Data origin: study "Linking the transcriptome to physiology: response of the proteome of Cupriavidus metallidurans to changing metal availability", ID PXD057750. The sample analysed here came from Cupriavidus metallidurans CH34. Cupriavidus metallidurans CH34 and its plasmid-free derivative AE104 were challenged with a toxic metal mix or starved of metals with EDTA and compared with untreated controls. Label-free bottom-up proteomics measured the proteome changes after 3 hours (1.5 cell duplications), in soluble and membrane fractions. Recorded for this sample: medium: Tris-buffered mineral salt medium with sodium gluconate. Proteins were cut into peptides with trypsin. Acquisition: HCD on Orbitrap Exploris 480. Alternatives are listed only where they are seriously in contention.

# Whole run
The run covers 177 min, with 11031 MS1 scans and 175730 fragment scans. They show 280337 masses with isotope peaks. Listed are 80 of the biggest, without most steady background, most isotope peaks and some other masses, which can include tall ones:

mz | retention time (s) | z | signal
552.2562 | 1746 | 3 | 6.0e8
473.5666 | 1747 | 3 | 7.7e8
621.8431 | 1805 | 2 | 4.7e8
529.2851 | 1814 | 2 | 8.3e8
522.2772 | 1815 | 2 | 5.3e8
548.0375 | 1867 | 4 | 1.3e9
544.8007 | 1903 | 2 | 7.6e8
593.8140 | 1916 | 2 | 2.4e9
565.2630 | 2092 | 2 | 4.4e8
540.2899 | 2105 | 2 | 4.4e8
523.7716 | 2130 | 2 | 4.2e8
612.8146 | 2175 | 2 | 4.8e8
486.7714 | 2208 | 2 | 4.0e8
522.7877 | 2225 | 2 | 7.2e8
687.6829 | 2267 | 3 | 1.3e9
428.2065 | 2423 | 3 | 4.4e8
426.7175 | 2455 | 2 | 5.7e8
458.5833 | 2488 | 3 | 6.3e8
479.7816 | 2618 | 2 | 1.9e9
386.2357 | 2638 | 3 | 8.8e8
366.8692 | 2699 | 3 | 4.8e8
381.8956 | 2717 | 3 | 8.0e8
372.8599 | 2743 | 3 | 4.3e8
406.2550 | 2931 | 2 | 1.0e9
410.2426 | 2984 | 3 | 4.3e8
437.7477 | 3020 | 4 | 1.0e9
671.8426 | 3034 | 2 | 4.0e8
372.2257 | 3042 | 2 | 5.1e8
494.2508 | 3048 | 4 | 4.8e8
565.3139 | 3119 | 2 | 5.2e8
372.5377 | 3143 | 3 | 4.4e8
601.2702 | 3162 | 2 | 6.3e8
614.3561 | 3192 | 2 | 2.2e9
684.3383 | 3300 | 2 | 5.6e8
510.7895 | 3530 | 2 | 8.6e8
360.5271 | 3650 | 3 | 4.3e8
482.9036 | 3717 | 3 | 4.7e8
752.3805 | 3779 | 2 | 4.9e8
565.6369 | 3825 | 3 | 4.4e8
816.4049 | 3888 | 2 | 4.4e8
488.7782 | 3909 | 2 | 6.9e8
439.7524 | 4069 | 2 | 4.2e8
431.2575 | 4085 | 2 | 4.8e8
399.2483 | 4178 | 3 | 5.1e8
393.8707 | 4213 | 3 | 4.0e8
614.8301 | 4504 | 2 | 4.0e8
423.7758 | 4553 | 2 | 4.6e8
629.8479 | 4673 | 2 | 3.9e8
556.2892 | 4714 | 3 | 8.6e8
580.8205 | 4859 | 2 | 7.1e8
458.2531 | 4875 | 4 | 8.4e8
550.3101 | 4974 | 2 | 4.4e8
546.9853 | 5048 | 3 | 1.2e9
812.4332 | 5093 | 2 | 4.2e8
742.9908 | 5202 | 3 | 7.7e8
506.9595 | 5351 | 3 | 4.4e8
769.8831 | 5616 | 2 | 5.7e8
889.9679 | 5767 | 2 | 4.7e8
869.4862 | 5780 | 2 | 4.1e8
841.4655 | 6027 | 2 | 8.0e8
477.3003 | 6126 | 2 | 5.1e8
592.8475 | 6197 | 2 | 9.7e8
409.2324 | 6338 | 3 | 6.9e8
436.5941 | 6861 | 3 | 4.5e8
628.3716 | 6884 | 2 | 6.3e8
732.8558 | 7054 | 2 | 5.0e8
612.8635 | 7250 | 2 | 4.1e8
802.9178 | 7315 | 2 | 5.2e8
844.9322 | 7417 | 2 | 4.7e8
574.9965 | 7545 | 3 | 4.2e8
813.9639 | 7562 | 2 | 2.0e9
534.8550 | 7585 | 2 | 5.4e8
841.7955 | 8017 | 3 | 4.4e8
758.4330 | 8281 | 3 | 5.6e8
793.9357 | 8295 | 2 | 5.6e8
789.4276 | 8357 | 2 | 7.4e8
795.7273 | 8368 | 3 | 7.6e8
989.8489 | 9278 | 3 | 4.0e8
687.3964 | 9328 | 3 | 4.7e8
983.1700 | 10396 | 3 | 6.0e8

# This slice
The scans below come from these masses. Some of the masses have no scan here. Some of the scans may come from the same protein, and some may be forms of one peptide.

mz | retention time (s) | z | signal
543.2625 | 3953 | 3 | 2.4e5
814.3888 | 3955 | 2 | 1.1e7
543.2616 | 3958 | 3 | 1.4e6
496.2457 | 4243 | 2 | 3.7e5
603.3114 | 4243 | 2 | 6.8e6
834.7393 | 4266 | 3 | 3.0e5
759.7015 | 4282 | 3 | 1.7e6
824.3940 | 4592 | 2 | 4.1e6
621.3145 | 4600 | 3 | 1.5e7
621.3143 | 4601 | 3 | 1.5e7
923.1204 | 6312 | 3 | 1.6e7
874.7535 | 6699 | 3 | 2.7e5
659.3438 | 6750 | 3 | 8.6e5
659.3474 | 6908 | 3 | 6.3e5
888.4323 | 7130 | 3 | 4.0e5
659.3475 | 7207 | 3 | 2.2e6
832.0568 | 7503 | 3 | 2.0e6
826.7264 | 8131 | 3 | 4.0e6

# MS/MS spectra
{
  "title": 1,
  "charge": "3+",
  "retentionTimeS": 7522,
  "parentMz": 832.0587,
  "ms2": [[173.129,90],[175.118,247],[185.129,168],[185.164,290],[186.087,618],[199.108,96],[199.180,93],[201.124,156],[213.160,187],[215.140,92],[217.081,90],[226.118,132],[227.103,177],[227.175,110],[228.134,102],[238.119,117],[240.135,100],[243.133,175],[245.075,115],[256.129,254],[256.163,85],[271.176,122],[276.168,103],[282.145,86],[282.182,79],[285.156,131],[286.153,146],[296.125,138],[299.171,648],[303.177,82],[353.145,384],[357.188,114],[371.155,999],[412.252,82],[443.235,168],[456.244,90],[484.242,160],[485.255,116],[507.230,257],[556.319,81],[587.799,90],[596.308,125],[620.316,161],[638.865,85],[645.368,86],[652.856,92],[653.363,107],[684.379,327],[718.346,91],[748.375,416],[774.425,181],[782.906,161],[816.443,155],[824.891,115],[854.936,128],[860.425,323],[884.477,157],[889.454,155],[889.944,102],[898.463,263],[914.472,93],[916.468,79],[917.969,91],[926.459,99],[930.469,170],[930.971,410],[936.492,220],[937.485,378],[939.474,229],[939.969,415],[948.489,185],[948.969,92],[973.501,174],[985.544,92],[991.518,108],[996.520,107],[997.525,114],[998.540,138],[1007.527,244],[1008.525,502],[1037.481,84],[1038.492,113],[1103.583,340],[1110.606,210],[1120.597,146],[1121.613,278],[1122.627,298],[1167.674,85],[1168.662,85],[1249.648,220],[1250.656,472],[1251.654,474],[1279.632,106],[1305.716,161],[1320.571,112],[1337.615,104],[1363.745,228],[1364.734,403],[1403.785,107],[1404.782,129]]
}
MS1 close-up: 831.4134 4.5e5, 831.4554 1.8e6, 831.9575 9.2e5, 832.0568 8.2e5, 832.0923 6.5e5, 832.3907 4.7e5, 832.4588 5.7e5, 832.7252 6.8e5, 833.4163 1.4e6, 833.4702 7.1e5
Marked peaks: 748.38 = y8 | 684.38 = y8-CH4SO | 507.23 = y5 | 175.12 = y1 | 948.49 = y10 | 930.47 = y10-H2O | 443.24 = y5-CH4SO | 620.32 = y6 | 286.15 = b2 | 357.19 = b3 | 1320.57 = b12 | 587.80 = y12 2+ | 303.18 = y3 | 556.32 = y6-CH4SO
Likeliest peptide: VWAFLGDGETDEPESLGAIGM[Oxidation]AGR
Conf.: 0.90

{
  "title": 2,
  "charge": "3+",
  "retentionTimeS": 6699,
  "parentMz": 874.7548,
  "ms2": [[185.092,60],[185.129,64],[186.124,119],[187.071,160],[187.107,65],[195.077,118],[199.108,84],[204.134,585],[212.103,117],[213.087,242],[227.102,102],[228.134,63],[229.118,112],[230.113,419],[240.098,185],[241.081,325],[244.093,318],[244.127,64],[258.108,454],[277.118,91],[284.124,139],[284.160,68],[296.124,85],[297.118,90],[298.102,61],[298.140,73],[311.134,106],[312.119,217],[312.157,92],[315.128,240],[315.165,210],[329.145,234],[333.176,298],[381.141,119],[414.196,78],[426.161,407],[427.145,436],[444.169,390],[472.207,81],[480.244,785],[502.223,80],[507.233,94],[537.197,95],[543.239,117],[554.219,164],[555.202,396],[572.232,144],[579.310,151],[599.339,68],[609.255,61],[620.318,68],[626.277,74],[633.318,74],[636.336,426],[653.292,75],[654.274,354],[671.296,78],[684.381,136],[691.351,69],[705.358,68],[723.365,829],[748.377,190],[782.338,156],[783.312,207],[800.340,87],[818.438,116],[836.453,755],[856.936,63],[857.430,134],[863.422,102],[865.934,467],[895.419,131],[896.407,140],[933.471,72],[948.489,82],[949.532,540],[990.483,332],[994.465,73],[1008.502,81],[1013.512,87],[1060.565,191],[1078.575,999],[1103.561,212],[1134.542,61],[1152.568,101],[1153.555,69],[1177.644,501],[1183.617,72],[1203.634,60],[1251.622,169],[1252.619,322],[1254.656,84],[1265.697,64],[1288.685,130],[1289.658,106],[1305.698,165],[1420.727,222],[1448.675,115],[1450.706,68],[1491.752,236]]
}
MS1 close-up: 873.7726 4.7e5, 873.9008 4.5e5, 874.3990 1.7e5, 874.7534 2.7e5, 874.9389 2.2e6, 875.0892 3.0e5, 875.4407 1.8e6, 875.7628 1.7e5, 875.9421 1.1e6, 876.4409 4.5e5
Against scan 1, the neutral mass is about 128.09 Da heavier. The peaks in common include that scan's y5, y6, y8 and y10. Shifted by that mass: scan 1's b12 to 1448.68 (b13 here).
Marked peaks: 1103.56 = b10 | 748.38 = y8 | 684.38 = y8-CH4SO | 1448.68 = b13 | 507.23 = y5 | 948.49 = y10 | 691.35 = y7 | 620.32 = y6
Likeliest peptide: KVWAFLGDGETDEPESLGAIGM[Oxidation]AGR
Conf.: 0.90
Another precursor seems to contribute: QEADQVEILSGVFEGK (2+), giving 204.13 = y2 | 258.11 = b2 | 329.15 = b3 | 333.18 = y3 | 444.17 = b4 | 480.24 = y4 | 572.23 = b5 | 579.31 = y5 | 636.34 = y6 | 671.30 = b6 | 723.37 = y7 | 800.34 = b7 | 836.45 = y8 | 949.53 = y9 | 1078.58 = y10 | 1177.64 = y11 | 1305.70 = y12 | 1420.73 = y13

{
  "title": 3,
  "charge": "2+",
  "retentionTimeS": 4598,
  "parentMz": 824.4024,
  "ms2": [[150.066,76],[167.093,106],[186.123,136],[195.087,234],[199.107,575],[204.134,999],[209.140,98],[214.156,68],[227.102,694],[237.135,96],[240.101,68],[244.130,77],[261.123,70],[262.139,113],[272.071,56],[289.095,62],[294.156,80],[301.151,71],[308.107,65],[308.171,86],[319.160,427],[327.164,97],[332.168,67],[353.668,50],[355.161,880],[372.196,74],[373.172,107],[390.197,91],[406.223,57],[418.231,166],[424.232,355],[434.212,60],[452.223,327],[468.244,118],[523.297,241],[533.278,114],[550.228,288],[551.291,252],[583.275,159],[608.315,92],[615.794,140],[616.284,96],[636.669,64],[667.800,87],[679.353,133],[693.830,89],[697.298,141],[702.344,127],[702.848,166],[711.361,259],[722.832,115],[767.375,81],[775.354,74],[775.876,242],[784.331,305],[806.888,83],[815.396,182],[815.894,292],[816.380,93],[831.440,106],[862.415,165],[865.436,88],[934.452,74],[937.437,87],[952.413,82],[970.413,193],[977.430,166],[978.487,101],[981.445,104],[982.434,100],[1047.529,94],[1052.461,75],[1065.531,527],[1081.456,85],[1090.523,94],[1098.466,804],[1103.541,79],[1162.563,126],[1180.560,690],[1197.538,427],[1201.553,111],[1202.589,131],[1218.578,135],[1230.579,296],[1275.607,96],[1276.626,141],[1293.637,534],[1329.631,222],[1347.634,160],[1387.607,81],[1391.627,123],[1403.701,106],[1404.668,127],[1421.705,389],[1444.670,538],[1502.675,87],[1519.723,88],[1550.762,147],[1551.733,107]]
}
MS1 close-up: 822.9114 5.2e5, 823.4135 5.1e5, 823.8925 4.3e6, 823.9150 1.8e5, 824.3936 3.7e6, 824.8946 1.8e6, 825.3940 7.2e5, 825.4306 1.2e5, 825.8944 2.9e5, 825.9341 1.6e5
Marked peaks: 204.13 = y2 | 355.16 = b3 | 227.10 = b2 | 1180.56 = y10 | 199.11 = a2 | 1444.67 = b12 | 1293.64 = y11 | 1065.53 = y9 | 319.16 = y3 | 1421.71 = y12 | 1230.58 = b10 | 815.89 = p-NH3 2+ | 711.36 = y12 2+ | 775.88 = y13 2+ | 1329.63 = b11 | 815.40 = p-H2O 2+ | 702.85 = y12-NH3 2+ | 418.23 = y4 | 583.28 = b5 | 1550.76 = y13 | 1276.63 = y11-NH3 | 615.79 = b10 2+ | 186.12 = y2-H2O | 1404.67 = y12-NH3 | 702.34 = y12-H2O 2+ | 1162.56 = y10-H2O | 468.24 = b4 | 722.83 = b12 2+ | 533.28 = y9 2+ | 831.44 = y7 | 1403.70 = y12-H2O | 978.49 = y8 | 327.16 = a3 | 1047.53 = y9-H2O | 767.38 = y13-NH3 2+ | 301.15 = y3-H2O
Likeliest peptide: PEQLDSFRQEVDGK
Conf.: 0.99

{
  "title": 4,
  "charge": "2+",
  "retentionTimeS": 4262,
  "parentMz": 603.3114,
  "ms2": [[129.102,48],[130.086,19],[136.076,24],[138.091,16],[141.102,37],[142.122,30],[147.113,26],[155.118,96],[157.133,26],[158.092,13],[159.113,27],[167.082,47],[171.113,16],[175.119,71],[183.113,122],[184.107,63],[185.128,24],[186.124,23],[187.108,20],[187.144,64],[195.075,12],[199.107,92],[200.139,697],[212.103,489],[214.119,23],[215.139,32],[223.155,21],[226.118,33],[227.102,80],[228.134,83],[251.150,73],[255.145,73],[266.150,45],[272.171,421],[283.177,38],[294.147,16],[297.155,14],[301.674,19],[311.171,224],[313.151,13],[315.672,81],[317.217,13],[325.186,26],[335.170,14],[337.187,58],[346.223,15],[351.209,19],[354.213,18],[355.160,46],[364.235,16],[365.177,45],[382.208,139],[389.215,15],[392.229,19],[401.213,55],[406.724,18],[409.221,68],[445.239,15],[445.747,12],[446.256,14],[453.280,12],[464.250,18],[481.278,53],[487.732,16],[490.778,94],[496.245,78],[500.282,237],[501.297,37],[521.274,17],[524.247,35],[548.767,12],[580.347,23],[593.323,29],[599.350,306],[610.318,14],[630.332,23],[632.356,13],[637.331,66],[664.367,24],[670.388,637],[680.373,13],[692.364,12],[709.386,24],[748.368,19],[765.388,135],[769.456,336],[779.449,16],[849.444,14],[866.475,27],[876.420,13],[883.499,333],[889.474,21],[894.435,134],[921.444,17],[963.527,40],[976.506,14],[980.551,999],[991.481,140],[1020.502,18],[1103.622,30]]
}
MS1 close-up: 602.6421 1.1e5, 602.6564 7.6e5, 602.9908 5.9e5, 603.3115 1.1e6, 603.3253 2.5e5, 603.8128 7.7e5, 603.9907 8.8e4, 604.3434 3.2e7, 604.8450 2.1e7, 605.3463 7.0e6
Marked peaks: 991.48 = y8 | 765.39 = y6 | 894.44 = y7 | 496.25 = y8 2+ | 175.12 = y1 | 409.22 = y3 | 637.33 = y5 | 187.14 = a2 | 524.25 = y4 | 215.14 = b2 | 664.37 = b6-H2O | 748.37 = y6-NH3 | 487.73 = y8-NH3 2+ | 876.42 = y7-H2O | 158.09 = y1-NH3
Likeliest peptide: LTPEQLDSFR
Conf.: 0.90

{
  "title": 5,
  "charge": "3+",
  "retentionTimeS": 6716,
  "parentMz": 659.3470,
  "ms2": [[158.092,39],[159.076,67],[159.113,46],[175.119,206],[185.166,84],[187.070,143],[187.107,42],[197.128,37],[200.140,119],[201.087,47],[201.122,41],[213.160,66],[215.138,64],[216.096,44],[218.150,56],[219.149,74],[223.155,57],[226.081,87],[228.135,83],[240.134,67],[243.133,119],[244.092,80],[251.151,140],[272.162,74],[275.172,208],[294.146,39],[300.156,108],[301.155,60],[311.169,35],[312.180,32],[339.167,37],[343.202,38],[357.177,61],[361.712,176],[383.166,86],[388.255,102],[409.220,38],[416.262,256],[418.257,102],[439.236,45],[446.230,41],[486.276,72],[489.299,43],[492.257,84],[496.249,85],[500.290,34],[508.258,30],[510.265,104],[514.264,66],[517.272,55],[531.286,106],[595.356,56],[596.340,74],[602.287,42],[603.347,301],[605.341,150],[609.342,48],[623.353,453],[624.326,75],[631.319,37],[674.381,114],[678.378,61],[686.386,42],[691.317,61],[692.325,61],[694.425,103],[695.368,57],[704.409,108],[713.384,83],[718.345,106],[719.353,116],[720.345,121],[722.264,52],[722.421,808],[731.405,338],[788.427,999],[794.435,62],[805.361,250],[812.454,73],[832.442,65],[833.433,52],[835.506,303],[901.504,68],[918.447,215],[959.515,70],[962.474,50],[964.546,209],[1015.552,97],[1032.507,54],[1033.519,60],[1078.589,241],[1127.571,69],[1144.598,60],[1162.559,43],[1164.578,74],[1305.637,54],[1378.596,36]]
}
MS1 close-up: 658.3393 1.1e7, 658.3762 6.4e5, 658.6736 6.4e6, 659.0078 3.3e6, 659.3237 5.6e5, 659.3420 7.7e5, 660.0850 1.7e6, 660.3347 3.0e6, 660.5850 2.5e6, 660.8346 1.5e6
Marked peaks: 416.26 = y3 | 805.36 = y6 | 918.45 = y7 | 175.12 = y1 | 531.29 = y4 | 713.38 = b6 | 1164.58 = y9 | 812.45 = b7 | 959.52 = b8 | 240.13 = b2-H2O | 514.26 = y4-NH3 | 794.44 = b7-H2O | 691.32 = y5 | 695.37 = b6-H2O | 158.09 = y1-NH3
Likeliest peptide: EKLDNLVFVINC[Carbamidomethyl]N[Deamidated]LQR
Conf.: 0.98

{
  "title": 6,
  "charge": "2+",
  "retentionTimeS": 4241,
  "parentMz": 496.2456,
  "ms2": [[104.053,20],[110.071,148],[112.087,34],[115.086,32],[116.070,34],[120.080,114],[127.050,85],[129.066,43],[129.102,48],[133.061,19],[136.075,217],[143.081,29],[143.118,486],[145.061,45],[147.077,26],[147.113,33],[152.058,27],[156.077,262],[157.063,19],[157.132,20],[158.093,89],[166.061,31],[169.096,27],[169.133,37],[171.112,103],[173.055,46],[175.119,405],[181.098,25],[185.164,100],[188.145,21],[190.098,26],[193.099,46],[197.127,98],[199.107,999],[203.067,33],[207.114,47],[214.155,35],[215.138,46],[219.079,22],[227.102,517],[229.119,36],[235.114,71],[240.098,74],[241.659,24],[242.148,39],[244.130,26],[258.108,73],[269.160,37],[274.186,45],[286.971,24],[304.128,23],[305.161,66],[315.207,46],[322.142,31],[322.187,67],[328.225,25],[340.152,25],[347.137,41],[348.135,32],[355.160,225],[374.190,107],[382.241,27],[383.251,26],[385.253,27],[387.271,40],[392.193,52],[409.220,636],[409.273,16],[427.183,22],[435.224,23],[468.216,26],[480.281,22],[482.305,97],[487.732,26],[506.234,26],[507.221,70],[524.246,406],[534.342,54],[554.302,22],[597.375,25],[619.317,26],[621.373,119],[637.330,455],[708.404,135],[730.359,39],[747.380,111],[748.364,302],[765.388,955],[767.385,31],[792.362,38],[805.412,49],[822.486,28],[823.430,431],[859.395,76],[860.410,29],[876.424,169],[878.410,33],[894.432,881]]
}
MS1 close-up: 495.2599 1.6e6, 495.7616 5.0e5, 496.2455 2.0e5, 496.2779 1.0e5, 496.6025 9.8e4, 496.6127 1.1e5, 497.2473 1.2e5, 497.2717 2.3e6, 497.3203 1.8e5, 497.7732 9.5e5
Against scan 4, the neutral mass is about 214.13 Da lighter. The two peak together, so the shorter may have broken off the longer in the ion source. Recurring here: that scan's y1, y3, y4, y5, y6 and y7.
Marked peaks: 199.11 = a2 | 765.39 = y6 | 894.43 = y7 | 409.22 = y3 | 227.10 = b2 | 637.33 = y5 | 524.25 = y4 | 175.12 = y1 | 748.36 = y6-NH3 | 355.16 = b3 | 876.42 = y7-H2O | 120.08 = Imm-F | 747.38 = y6-H2O | 374.19 = y6-H2O 2+ | 158.09 = y1-NH3 | 240.10 = int. EQ-H2O | 258.11 = int. EQ | 507.22 = y4-NH3 | 322.19 = y2 | 305.16 = y2-NH3 | 392.19 = y3-NH3 | 242.15 = int. QL | 229.12 = int. LD | 214.16 = int. QL-CO | 112.09 = Imm-R-NH3 | 203.07 = int. DS | 619.32 = y5-H2O | 487.73 = p-NH3 2+ | 506.23 = y4-H2O
Likeliest peptide: PEQLDSFR
Conf.: 0.99

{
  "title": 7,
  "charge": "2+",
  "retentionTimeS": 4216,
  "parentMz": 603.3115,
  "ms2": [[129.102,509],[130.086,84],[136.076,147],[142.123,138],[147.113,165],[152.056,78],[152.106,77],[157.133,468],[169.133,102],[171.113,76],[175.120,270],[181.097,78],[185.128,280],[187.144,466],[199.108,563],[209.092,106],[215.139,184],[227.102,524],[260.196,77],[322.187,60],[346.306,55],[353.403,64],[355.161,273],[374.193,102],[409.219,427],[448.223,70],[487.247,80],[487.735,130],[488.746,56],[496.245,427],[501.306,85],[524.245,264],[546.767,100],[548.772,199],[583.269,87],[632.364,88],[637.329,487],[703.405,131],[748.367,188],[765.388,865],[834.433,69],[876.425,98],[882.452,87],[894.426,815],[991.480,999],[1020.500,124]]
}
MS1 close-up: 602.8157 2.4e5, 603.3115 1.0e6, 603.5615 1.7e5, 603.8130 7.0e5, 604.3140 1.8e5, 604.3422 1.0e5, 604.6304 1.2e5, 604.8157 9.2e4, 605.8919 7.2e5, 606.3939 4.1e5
The same precursor as scan 4. Shared peaks include scan 4's y1, y3, y4, y5, y6, y7, y8 and y8 2+.
Marked peaks: 991.48 = y8 | 765.39 = y6 | 894.43 = y7 | 199.11 = int. TP | 227.10 = int. PE | 637.33 = y5 | 187.14 = a2 | 496.25 = y8 2+ | 409.22 = y3 | 355.16 = int. PEQ | 175.12 = y1 | 524.25 = y4 | 748.37 = y6-NH3 | 215.14 = b2 | 487.74 = y8-NH3 2+ | 209.09 = int. PE-H2O | 374.19 = y6-H2O 2+ | 546.77 = y9 2+ | 876.43 = y7-H2O | 583.27 = int. PEQLD | 181.10 = int. TP-H2O | 171.11 = int. TP-CO | 322.19 = y2
Likeliest peptide: LTPEQLDSFR
Conf.: 0.99

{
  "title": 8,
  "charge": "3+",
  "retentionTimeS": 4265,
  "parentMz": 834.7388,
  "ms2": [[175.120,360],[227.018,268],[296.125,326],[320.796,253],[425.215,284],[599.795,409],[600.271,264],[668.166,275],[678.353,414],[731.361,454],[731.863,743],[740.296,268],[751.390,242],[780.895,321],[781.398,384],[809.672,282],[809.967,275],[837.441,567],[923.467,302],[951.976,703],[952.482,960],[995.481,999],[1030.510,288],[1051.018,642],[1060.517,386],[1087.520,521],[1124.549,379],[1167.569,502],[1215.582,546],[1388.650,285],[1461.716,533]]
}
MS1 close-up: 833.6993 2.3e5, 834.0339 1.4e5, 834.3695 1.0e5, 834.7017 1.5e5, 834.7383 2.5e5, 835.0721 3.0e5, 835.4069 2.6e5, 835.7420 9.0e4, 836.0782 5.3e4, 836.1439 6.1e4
Marked peaks: 995.48 = y19 2+ | 952.48 = y18 2+ M+1 | 731.86 = y13 2+ M+1 | 951.98 = y18 2+ | 1051.02 = y20-NH3 2+ | 837.44 = y15 2+ | 1215.58 = y11 | 1461.72 = y13 | 1087.52 = y10 | 1167.57 = y22 2+ | 731.36 = y13 2+ | 678.35 = y6 | 599.80 = y11-NH3 2+ | 781.40 = y14 2+ M+1 | 175.12 = y1 | 780.90 = y14 2+ | 923.47 = y17 2+ | 1030.51 = y9 | 425.22 = y3 | 600.27 = b6
Likeliest peptide: APSEQSGGDLVFVQGH[Carbamidomethyl]SAPGVYSR
Conf.: 0.70

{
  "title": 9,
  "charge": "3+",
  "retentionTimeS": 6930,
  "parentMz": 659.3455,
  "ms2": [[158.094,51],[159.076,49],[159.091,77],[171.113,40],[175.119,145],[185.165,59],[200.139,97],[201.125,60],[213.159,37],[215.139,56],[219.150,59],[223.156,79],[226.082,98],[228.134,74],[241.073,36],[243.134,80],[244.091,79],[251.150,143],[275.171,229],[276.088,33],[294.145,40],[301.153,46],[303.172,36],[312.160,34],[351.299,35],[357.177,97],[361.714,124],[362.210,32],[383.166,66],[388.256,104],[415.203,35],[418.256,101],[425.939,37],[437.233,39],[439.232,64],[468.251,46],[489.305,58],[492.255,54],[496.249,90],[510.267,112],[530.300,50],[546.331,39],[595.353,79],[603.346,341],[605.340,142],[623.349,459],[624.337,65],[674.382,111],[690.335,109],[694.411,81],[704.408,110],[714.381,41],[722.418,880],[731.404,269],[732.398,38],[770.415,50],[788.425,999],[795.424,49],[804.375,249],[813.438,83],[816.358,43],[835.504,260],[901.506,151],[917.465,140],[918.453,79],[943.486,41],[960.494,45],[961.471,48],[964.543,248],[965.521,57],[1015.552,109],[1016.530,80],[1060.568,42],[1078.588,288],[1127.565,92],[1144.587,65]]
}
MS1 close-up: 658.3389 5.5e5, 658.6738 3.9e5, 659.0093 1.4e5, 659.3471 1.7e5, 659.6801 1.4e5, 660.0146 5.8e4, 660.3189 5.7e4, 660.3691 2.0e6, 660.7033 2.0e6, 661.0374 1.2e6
Marked peaks: 804.38 = y6 | 175.12 = y1 | 917.47 = y7 | 690.34 = y5 | 813.44 = b7 | 1016.53 = y8 | 158.09 = y1-NH3 | 530.30 = y4 | 795.42 = b7-H2O | 468.25 = b4-H2O | 960.49 = b8 | 943.49 = b8-NH3 | 714.38 = b6 | 303.17 = y2
Likeliest peptide: EKLDN[Deamidated]LVFVINC[Carbamidomethyl]NLQR
Conf.: 0.85

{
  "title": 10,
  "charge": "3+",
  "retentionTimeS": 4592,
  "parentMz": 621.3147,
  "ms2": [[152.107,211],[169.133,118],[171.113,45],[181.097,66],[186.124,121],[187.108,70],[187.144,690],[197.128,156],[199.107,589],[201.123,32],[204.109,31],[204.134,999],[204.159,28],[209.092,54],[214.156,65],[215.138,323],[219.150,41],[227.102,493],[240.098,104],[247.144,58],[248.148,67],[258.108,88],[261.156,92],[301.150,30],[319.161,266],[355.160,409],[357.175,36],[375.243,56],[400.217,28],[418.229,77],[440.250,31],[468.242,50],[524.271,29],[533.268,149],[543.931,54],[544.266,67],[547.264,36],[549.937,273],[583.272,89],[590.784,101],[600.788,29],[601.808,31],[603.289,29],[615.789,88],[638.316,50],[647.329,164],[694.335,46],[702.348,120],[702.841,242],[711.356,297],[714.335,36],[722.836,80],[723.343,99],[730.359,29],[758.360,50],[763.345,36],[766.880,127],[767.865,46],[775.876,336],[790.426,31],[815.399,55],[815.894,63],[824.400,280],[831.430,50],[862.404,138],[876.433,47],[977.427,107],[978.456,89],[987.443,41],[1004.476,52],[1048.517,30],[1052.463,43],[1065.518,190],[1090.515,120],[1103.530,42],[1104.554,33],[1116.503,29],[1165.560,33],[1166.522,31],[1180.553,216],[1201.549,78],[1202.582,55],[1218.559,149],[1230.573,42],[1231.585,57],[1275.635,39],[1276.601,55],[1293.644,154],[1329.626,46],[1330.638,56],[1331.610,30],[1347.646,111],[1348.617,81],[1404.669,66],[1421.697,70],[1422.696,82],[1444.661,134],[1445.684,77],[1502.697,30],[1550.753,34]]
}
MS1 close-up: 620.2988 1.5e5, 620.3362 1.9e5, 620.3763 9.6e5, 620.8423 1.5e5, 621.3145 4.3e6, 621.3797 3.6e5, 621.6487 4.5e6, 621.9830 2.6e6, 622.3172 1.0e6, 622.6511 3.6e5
Against scan 3, this peptide measures about 214.13 Da heavier. Recurring here: scan 3's y9, y9 2+, y10, y11, y12, y12 2+, y13 and y13 2+.
Marked peaks: 204.13 = y2 | 187.14 = a2 | 199.11 = int. TP | 227.10 = int. PE | 355.16 = int. PEQ | 775.88 = y13 2+ | 215.14 = b2 | 711.36 = y12 2+ | 824.40 = y14 2+ | 549.94 = y14 3+ | 319.16 = y3 | 702.84 = y12-NH3 2+ | 1180.55 = y10 | 1065.52 = y9 | 647.33 = y11 2+ | 197.13 = b2-H2O | 1293.64 = y11 | 533.27 = y9 2+ | 766.88 = y13-H2O 2+ | 186.12 = y2-H2O | 702.35 = y12-H2O 2+ | 240.10 = int. EQ-H2O | 590.78 = y10 2+ | 583.27 = int. PEQLD | 258.11 = int. EQ | 1422.70 = y12 M+1 | 418.23 = y4 | 187.11 = y2-NH3 | 1421.70 = y12 | 181.10 = int. TP-H2O | 1404.67 = y12-NH3 | 815.89 = y14-NH3 2+ | 815.40 = y14-H2O 2+ | 1276.60 = y11-NH3 | 209.09 = int. PE-H2O | 831.43 = y7 | 468.24 = int. PEQL | 638.32 = y11-H2O 2+ | 171.11 = int. TP-CO | 1275.64 = y11-H2O | 547.26 = y5 | 357.18 = int. QLD | 714.34 = b12-NH3 2+ | 1550.75 = y13 | 1048.52 = y9-NH3 | 301.15 = y3-H2O | 524.27 = y9-H2O 2+ | 400.22 = y4-H2O
Likeliest peptide: LTPEQLDSFRQEVDGK
Conf.: 0.99

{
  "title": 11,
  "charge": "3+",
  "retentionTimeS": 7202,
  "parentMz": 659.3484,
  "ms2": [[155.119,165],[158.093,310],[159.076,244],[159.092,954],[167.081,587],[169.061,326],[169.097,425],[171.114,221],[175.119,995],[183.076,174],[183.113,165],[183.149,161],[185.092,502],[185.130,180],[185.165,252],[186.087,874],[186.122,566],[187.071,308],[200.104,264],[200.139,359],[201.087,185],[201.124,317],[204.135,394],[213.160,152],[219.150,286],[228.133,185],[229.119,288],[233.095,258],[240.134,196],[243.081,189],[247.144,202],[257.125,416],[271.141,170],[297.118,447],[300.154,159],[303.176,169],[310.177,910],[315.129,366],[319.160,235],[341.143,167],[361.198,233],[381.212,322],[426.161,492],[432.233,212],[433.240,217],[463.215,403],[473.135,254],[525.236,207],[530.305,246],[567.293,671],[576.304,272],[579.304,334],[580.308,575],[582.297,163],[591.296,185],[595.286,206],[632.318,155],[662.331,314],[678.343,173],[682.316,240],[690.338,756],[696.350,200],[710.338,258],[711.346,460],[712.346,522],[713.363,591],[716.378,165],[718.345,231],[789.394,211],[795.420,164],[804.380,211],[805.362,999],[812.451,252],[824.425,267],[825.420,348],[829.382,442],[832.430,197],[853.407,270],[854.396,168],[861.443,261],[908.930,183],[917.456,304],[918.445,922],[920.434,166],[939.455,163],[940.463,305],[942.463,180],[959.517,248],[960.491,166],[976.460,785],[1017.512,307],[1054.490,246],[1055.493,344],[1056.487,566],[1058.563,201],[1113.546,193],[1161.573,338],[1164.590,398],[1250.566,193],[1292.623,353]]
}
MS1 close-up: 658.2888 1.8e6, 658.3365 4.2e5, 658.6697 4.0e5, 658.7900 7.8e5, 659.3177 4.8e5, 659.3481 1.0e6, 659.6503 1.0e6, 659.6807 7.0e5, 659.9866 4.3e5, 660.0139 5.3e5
Same precursor as scan 5, but 8 min later. A modification may sit on another residue here, which would move the fragments between the two sites. The peaks in common include scan 5's b7, b8, y1, y6, y7 and y9.
Marked peaks: 805.36 = y6 | 175.12 = y1 | 918.45 = y7 | 690.34 = y5 | 1164.59 = y9 | 158.09 = y1-NH3 | 1017.51 = y8 | 812.45 = b7 | 959.52 = b8 | 530.31 = y4 | 696.35 = b6-NH3 | 240.13 = b2-H2O | 303.18 = y2 | 795.42 = b7-NH3 | 582.30 = b5-H2O
Likeliest peptide: EKLDNLVFVIN[Deamidated]C[Carbamidomethyl]NLQR
Conf.: 0.99

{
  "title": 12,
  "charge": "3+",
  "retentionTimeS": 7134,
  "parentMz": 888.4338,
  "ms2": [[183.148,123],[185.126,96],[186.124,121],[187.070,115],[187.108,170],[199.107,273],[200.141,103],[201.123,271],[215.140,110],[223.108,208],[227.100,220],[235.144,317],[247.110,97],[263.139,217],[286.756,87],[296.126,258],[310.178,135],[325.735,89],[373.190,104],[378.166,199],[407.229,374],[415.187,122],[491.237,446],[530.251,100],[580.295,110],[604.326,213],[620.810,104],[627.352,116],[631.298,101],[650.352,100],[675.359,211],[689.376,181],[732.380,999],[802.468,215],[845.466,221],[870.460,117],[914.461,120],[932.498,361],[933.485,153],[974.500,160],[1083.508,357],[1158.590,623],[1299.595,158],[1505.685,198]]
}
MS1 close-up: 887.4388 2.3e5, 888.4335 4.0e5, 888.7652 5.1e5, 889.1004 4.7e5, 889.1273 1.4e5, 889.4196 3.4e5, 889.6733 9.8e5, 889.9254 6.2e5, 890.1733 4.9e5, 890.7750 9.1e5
Marked peaks: 732.38 = y8 | 1158.59 = y12 | 491.24 = y5 | 932.50 = y10 | 199.11 = int. EP-CO | 201.12 = int. SL | 845.47 = y9 | 227.10 = int. EP | 802.47 = b6 | 604.33 = y6 | 675.36 = y7 | 1505.69 = b13 | 689.38 = b5 | 974.50 = b8 | 187.07 = int. GE | 373.19 = int. AIGM
Likeliest peptide: K[Carbamidomethyl]VWAFLGDGETDEPESLGAIGMAGR
Conf.: 0.35

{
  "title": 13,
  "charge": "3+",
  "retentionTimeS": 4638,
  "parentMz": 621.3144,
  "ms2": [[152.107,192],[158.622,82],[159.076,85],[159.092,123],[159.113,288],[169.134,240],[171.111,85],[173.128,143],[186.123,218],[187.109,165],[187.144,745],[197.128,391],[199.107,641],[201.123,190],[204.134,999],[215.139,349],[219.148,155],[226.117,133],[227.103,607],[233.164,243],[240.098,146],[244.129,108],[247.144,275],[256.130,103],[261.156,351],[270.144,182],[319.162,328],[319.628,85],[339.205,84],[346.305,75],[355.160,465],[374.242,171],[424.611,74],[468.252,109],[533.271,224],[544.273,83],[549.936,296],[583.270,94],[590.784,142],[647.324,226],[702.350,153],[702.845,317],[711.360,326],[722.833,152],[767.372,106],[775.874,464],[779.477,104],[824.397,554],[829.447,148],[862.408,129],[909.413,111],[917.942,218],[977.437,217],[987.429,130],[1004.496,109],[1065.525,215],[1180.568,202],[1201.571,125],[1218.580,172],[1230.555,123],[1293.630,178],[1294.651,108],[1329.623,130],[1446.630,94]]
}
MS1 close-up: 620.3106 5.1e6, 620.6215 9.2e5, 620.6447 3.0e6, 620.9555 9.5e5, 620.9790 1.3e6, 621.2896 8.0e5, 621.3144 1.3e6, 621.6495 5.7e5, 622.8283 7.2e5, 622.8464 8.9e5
Same precursor as scan 10. The peaks in common include that scan's y10, y10 2+, y11, y11 2+, y12 2+, y13 2+, y14 2+ and y14 3+.
Marked peaks: 204.13 = y2 | 187.14 = a2 | 199.11 = int. TP | 227.10 = int. PE | 824.40 = y14 2+ | 355.16 = int. PEQ | 775.87 = y13 2+ | 197.13 = b2-H2O | 215.14 = b2 | 319.16 = y3 | 711.36 = y12 2+ | 702.85 = y12-NH3 2+ | 549.94 = y14 3+ | 647.32 = y11 2+ | 533.27 = y9 2+ | 186.12 = y2-H2O | 1065.53 = y9 | 1180.57 = y10 | 1293.63 = y11 | 187.11 = y2-NH3 | 702.35 = y12-H2O 2+ | 590.78 = y10 2+ | 767.37 = y13-NH3 2+ | 583.27 = int. PEQLD | 171.11 = int. TP-CO
Likeliest peptide: LTPEQLDSFRQEVDGK
Conf.: 0.99

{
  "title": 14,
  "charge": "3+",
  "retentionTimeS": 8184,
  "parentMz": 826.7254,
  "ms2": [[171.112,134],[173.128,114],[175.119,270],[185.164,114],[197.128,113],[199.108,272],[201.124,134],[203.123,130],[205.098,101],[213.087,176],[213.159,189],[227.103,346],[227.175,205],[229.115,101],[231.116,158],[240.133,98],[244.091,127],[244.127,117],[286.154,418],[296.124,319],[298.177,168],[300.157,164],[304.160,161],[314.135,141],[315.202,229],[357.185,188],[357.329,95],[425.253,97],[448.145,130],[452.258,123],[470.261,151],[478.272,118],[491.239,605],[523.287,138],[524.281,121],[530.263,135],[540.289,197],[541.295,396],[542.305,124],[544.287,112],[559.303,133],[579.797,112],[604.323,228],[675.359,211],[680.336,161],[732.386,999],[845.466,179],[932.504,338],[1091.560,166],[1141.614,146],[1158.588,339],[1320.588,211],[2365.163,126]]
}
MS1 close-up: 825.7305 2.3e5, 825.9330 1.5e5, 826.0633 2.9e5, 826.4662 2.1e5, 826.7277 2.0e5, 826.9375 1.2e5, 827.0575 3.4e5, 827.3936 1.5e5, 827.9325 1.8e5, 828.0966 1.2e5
Against scan 1, the neutral mass is about 16.00 Da lighter. Recurring here: scan 1's b2, b3, b12 and y1. Shifted by that mass, divided by the ion's charge: that scan's y5 to 491.24, y6 to 604.32, y8 to 732.39, y10 to 932.50, y12 2+ to 579.80.
Marked peaks: 732.39 = y8 | 491.24 = y5 | 286.15 = b2 | 1158.59 = y12 | 932.50 = y10 | 296.12 = int. PES-H2O | 175.12 = y1 | 604.32 = y6 | 1320.59 = b12 | 675.36 = y7 | 357.19 = b3 | 845.47 = y9 | 314.14 = int. PES | 579.80 = y12 2+
Likeliest peptide: VWAFLGDGETDEPESLGAIGMAGR
Conf.: 0.90

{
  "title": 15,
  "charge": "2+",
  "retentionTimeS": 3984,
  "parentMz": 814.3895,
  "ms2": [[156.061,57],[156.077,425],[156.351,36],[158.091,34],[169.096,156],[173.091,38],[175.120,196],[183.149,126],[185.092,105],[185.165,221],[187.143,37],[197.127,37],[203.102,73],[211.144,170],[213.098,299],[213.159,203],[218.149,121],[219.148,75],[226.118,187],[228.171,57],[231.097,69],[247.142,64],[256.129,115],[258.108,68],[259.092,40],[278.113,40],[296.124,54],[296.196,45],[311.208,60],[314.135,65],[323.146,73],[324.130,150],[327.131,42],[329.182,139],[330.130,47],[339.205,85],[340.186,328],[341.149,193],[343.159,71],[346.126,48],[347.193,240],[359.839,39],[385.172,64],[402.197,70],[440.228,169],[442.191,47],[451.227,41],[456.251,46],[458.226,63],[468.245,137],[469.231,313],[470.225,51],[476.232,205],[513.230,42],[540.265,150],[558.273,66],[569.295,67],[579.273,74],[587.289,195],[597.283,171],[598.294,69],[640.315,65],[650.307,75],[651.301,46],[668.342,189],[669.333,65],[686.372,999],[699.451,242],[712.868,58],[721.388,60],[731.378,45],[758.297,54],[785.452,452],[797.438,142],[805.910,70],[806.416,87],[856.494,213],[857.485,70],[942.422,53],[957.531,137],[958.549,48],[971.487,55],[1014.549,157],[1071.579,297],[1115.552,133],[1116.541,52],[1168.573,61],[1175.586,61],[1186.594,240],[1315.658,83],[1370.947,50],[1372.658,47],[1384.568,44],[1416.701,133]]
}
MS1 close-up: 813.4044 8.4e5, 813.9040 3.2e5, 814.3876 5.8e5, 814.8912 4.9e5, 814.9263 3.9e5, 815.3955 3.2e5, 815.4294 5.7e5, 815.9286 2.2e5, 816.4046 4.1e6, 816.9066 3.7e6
Marked peaks: 686.37 = y6 | 156.08 = y1 | 213.10 = y2 | 587.29 = y5 | 440.23 = y4 | 169.10 = b2 | 324.13 = y3-NH3 | 1115.55 = y11 | 256.13 = b3 | 323.15 = y3-H2O | 343.16 = int. GGDL | 558.27 = y11 2+ | 669.33 = y6-NH3 | 314.14 = int. PSE | 385.17 = b4 | 971.49 = y9 | 296.12 = int. PSE-H2O | 942.42 = b10 | 442.19 = int. PSEQ | 1372.66 = y13 | 513.23 = b5
Likeliest peptide: APSEQSGGDLVFVQGH
Conf.: 0.99

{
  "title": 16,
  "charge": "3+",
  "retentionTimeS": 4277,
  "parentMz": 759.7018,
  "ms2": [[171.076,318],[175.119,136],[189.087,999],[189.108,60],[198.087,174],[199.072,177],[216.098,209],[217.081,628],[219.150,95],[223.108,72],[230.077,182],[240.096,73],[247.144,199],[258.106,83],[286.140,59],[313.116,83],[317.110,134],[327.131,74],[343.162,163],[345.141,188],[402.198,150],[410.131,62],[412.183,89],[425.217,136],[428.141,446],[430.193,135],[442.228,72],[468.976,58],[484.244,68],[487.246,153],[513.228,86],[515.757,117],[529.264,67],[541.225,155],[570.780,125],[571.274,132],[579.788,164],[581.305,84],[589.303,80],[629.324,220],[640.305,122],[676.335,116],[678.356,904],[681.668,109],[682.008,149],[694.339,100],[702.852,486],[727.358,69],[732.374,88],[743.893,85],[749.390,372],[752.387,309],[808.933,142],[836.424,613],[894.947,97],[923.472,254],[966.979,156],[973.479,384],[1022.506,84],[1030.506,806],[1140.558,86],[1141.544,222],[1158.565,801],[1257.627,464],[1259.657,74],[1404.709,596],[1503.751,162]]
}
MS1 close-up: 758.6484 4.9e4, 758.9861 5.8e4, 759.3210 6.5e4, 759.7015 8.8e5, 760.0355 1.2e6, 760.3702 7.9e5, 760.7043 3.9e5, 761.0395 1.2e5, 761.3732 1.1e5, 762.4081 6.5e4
Marked peaks: 189.09 = a2 | 678.36 = y6 | 1030.51 = y10 | 1158.57 = y11 | 217.08 = b2 | 836.42 = y8 | 1404.71 = y13 | 702.85 = y13 2+ | 1257.63 = y12 | 973.48 = y9 | 749.39 = y7 | 752.39 = y14 2+ | 923.47 = y18 2+ | 1141.54 = y11-NH3 | 629.32 = y12 2+ | 216.10 = int. QS | 247.14 = int. VF | 345.14 = b3 | 230.08 = int. GGD | 199.07 = b2-H2O | 198.09 = int. QS-H2O | 579.79 = y11 2+ | 343.16 = int. GGDL | 1503.75 = y14 | 966.98 = y19 2+ | 487.25 = y9 2+ | 808.93 = y15 2+ | 175.12 = y1 | 425.22 = y3 | 317.11 = int. SGGD | 571.27 = y11-NH3 2+ | 570.78 = y11-H2O 2+ | 515.76 = y10 2+ | 694.34 = y13-NH3 2+ | 894.95 = y17 2+ | 219.15 = int. VF-CO | 732.37 = y7-NH3 | 1140.56 = y11-H2O | 1022.51 = y20-NH3 2+ | 581.31 = y5 | 258.11 = int. EQ | 327.13 = b3-H2O | 240.10 = int. EQ-H2O | 286.14 = int. GDL
Likeliest peptide: SEQSGGDLVFVQGHSAPGVYSR
Conf.: 0.99

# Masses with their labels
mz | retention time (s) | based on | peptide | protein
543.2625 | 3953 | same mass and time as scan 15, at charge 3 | APSEQSGGDLVFVQGH | aceE
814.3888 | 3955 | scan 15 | APSEQSGGDLVFVQGH | aceE
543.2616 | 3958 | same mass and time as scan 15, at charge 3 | APSEQSGGDLVFVQGH | aceE
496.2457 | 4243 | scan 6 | PEQLDSFR | aceE
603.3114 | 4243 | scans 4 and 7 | LTPEQLDSFR | aceE
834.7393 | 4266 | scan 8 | APSEQSGGDLVFVQGH[Carbamidomethyl]SAPGVYSR (uncertain) | aceE, if the peptide is right
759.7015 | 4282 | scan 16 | SEQSGGDLVFVQGHSAPGVYSR | aceE
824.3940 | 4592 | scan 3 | PEQLDSFRQEVDGK | aceE
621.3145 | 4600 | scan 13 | LTPEQLDSFRQEVDGK | aceE
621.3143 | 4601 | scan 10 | LTPEQLDSFRQEVDGK | aceE
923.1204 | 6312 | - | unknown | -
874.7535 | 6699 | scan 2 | KVWAFLGDGETDEPESLGAIGM[Oxidation]AGR | aceE
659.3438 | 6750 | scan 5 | EKLDNLVFVINC[Carbamidomethyl]N[Deamidated]LQR | aceE
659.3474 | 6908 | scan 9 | EKLDN[Deamidated]LVFVINC[Carbamidomethyl]NLQR | aceE
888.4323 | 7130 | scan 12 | K[Carbamidomethyl]VWAFLGDGETDEPESLGAIGMAGR (only a guess) | aceE, if the peptide is right
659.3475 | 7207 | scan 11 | EKLDNLVFVIN[Deamidated]C[Carbamidomethyl]NLQR | aceE
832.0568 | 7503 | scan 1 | VWAFLGDGETDEPESLGAIGM[Oxidation]AGR | aceE
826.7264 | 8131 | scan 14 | VWAFLGDGETDEPESLGAIGMAGR | aceE

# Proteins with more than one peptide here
- Scans 1, 2, 3, 4, 5, 6, 7, 9, 10, 11, 13, 14, 15 and 16: 9 peptides of Pyruvate dehydrogenase E1 component (aceE, Q1LP44). These scans cover residues 134-157, 164-179 and 230-270 of its 895 residues. Scans 8 and 12 may belong here too.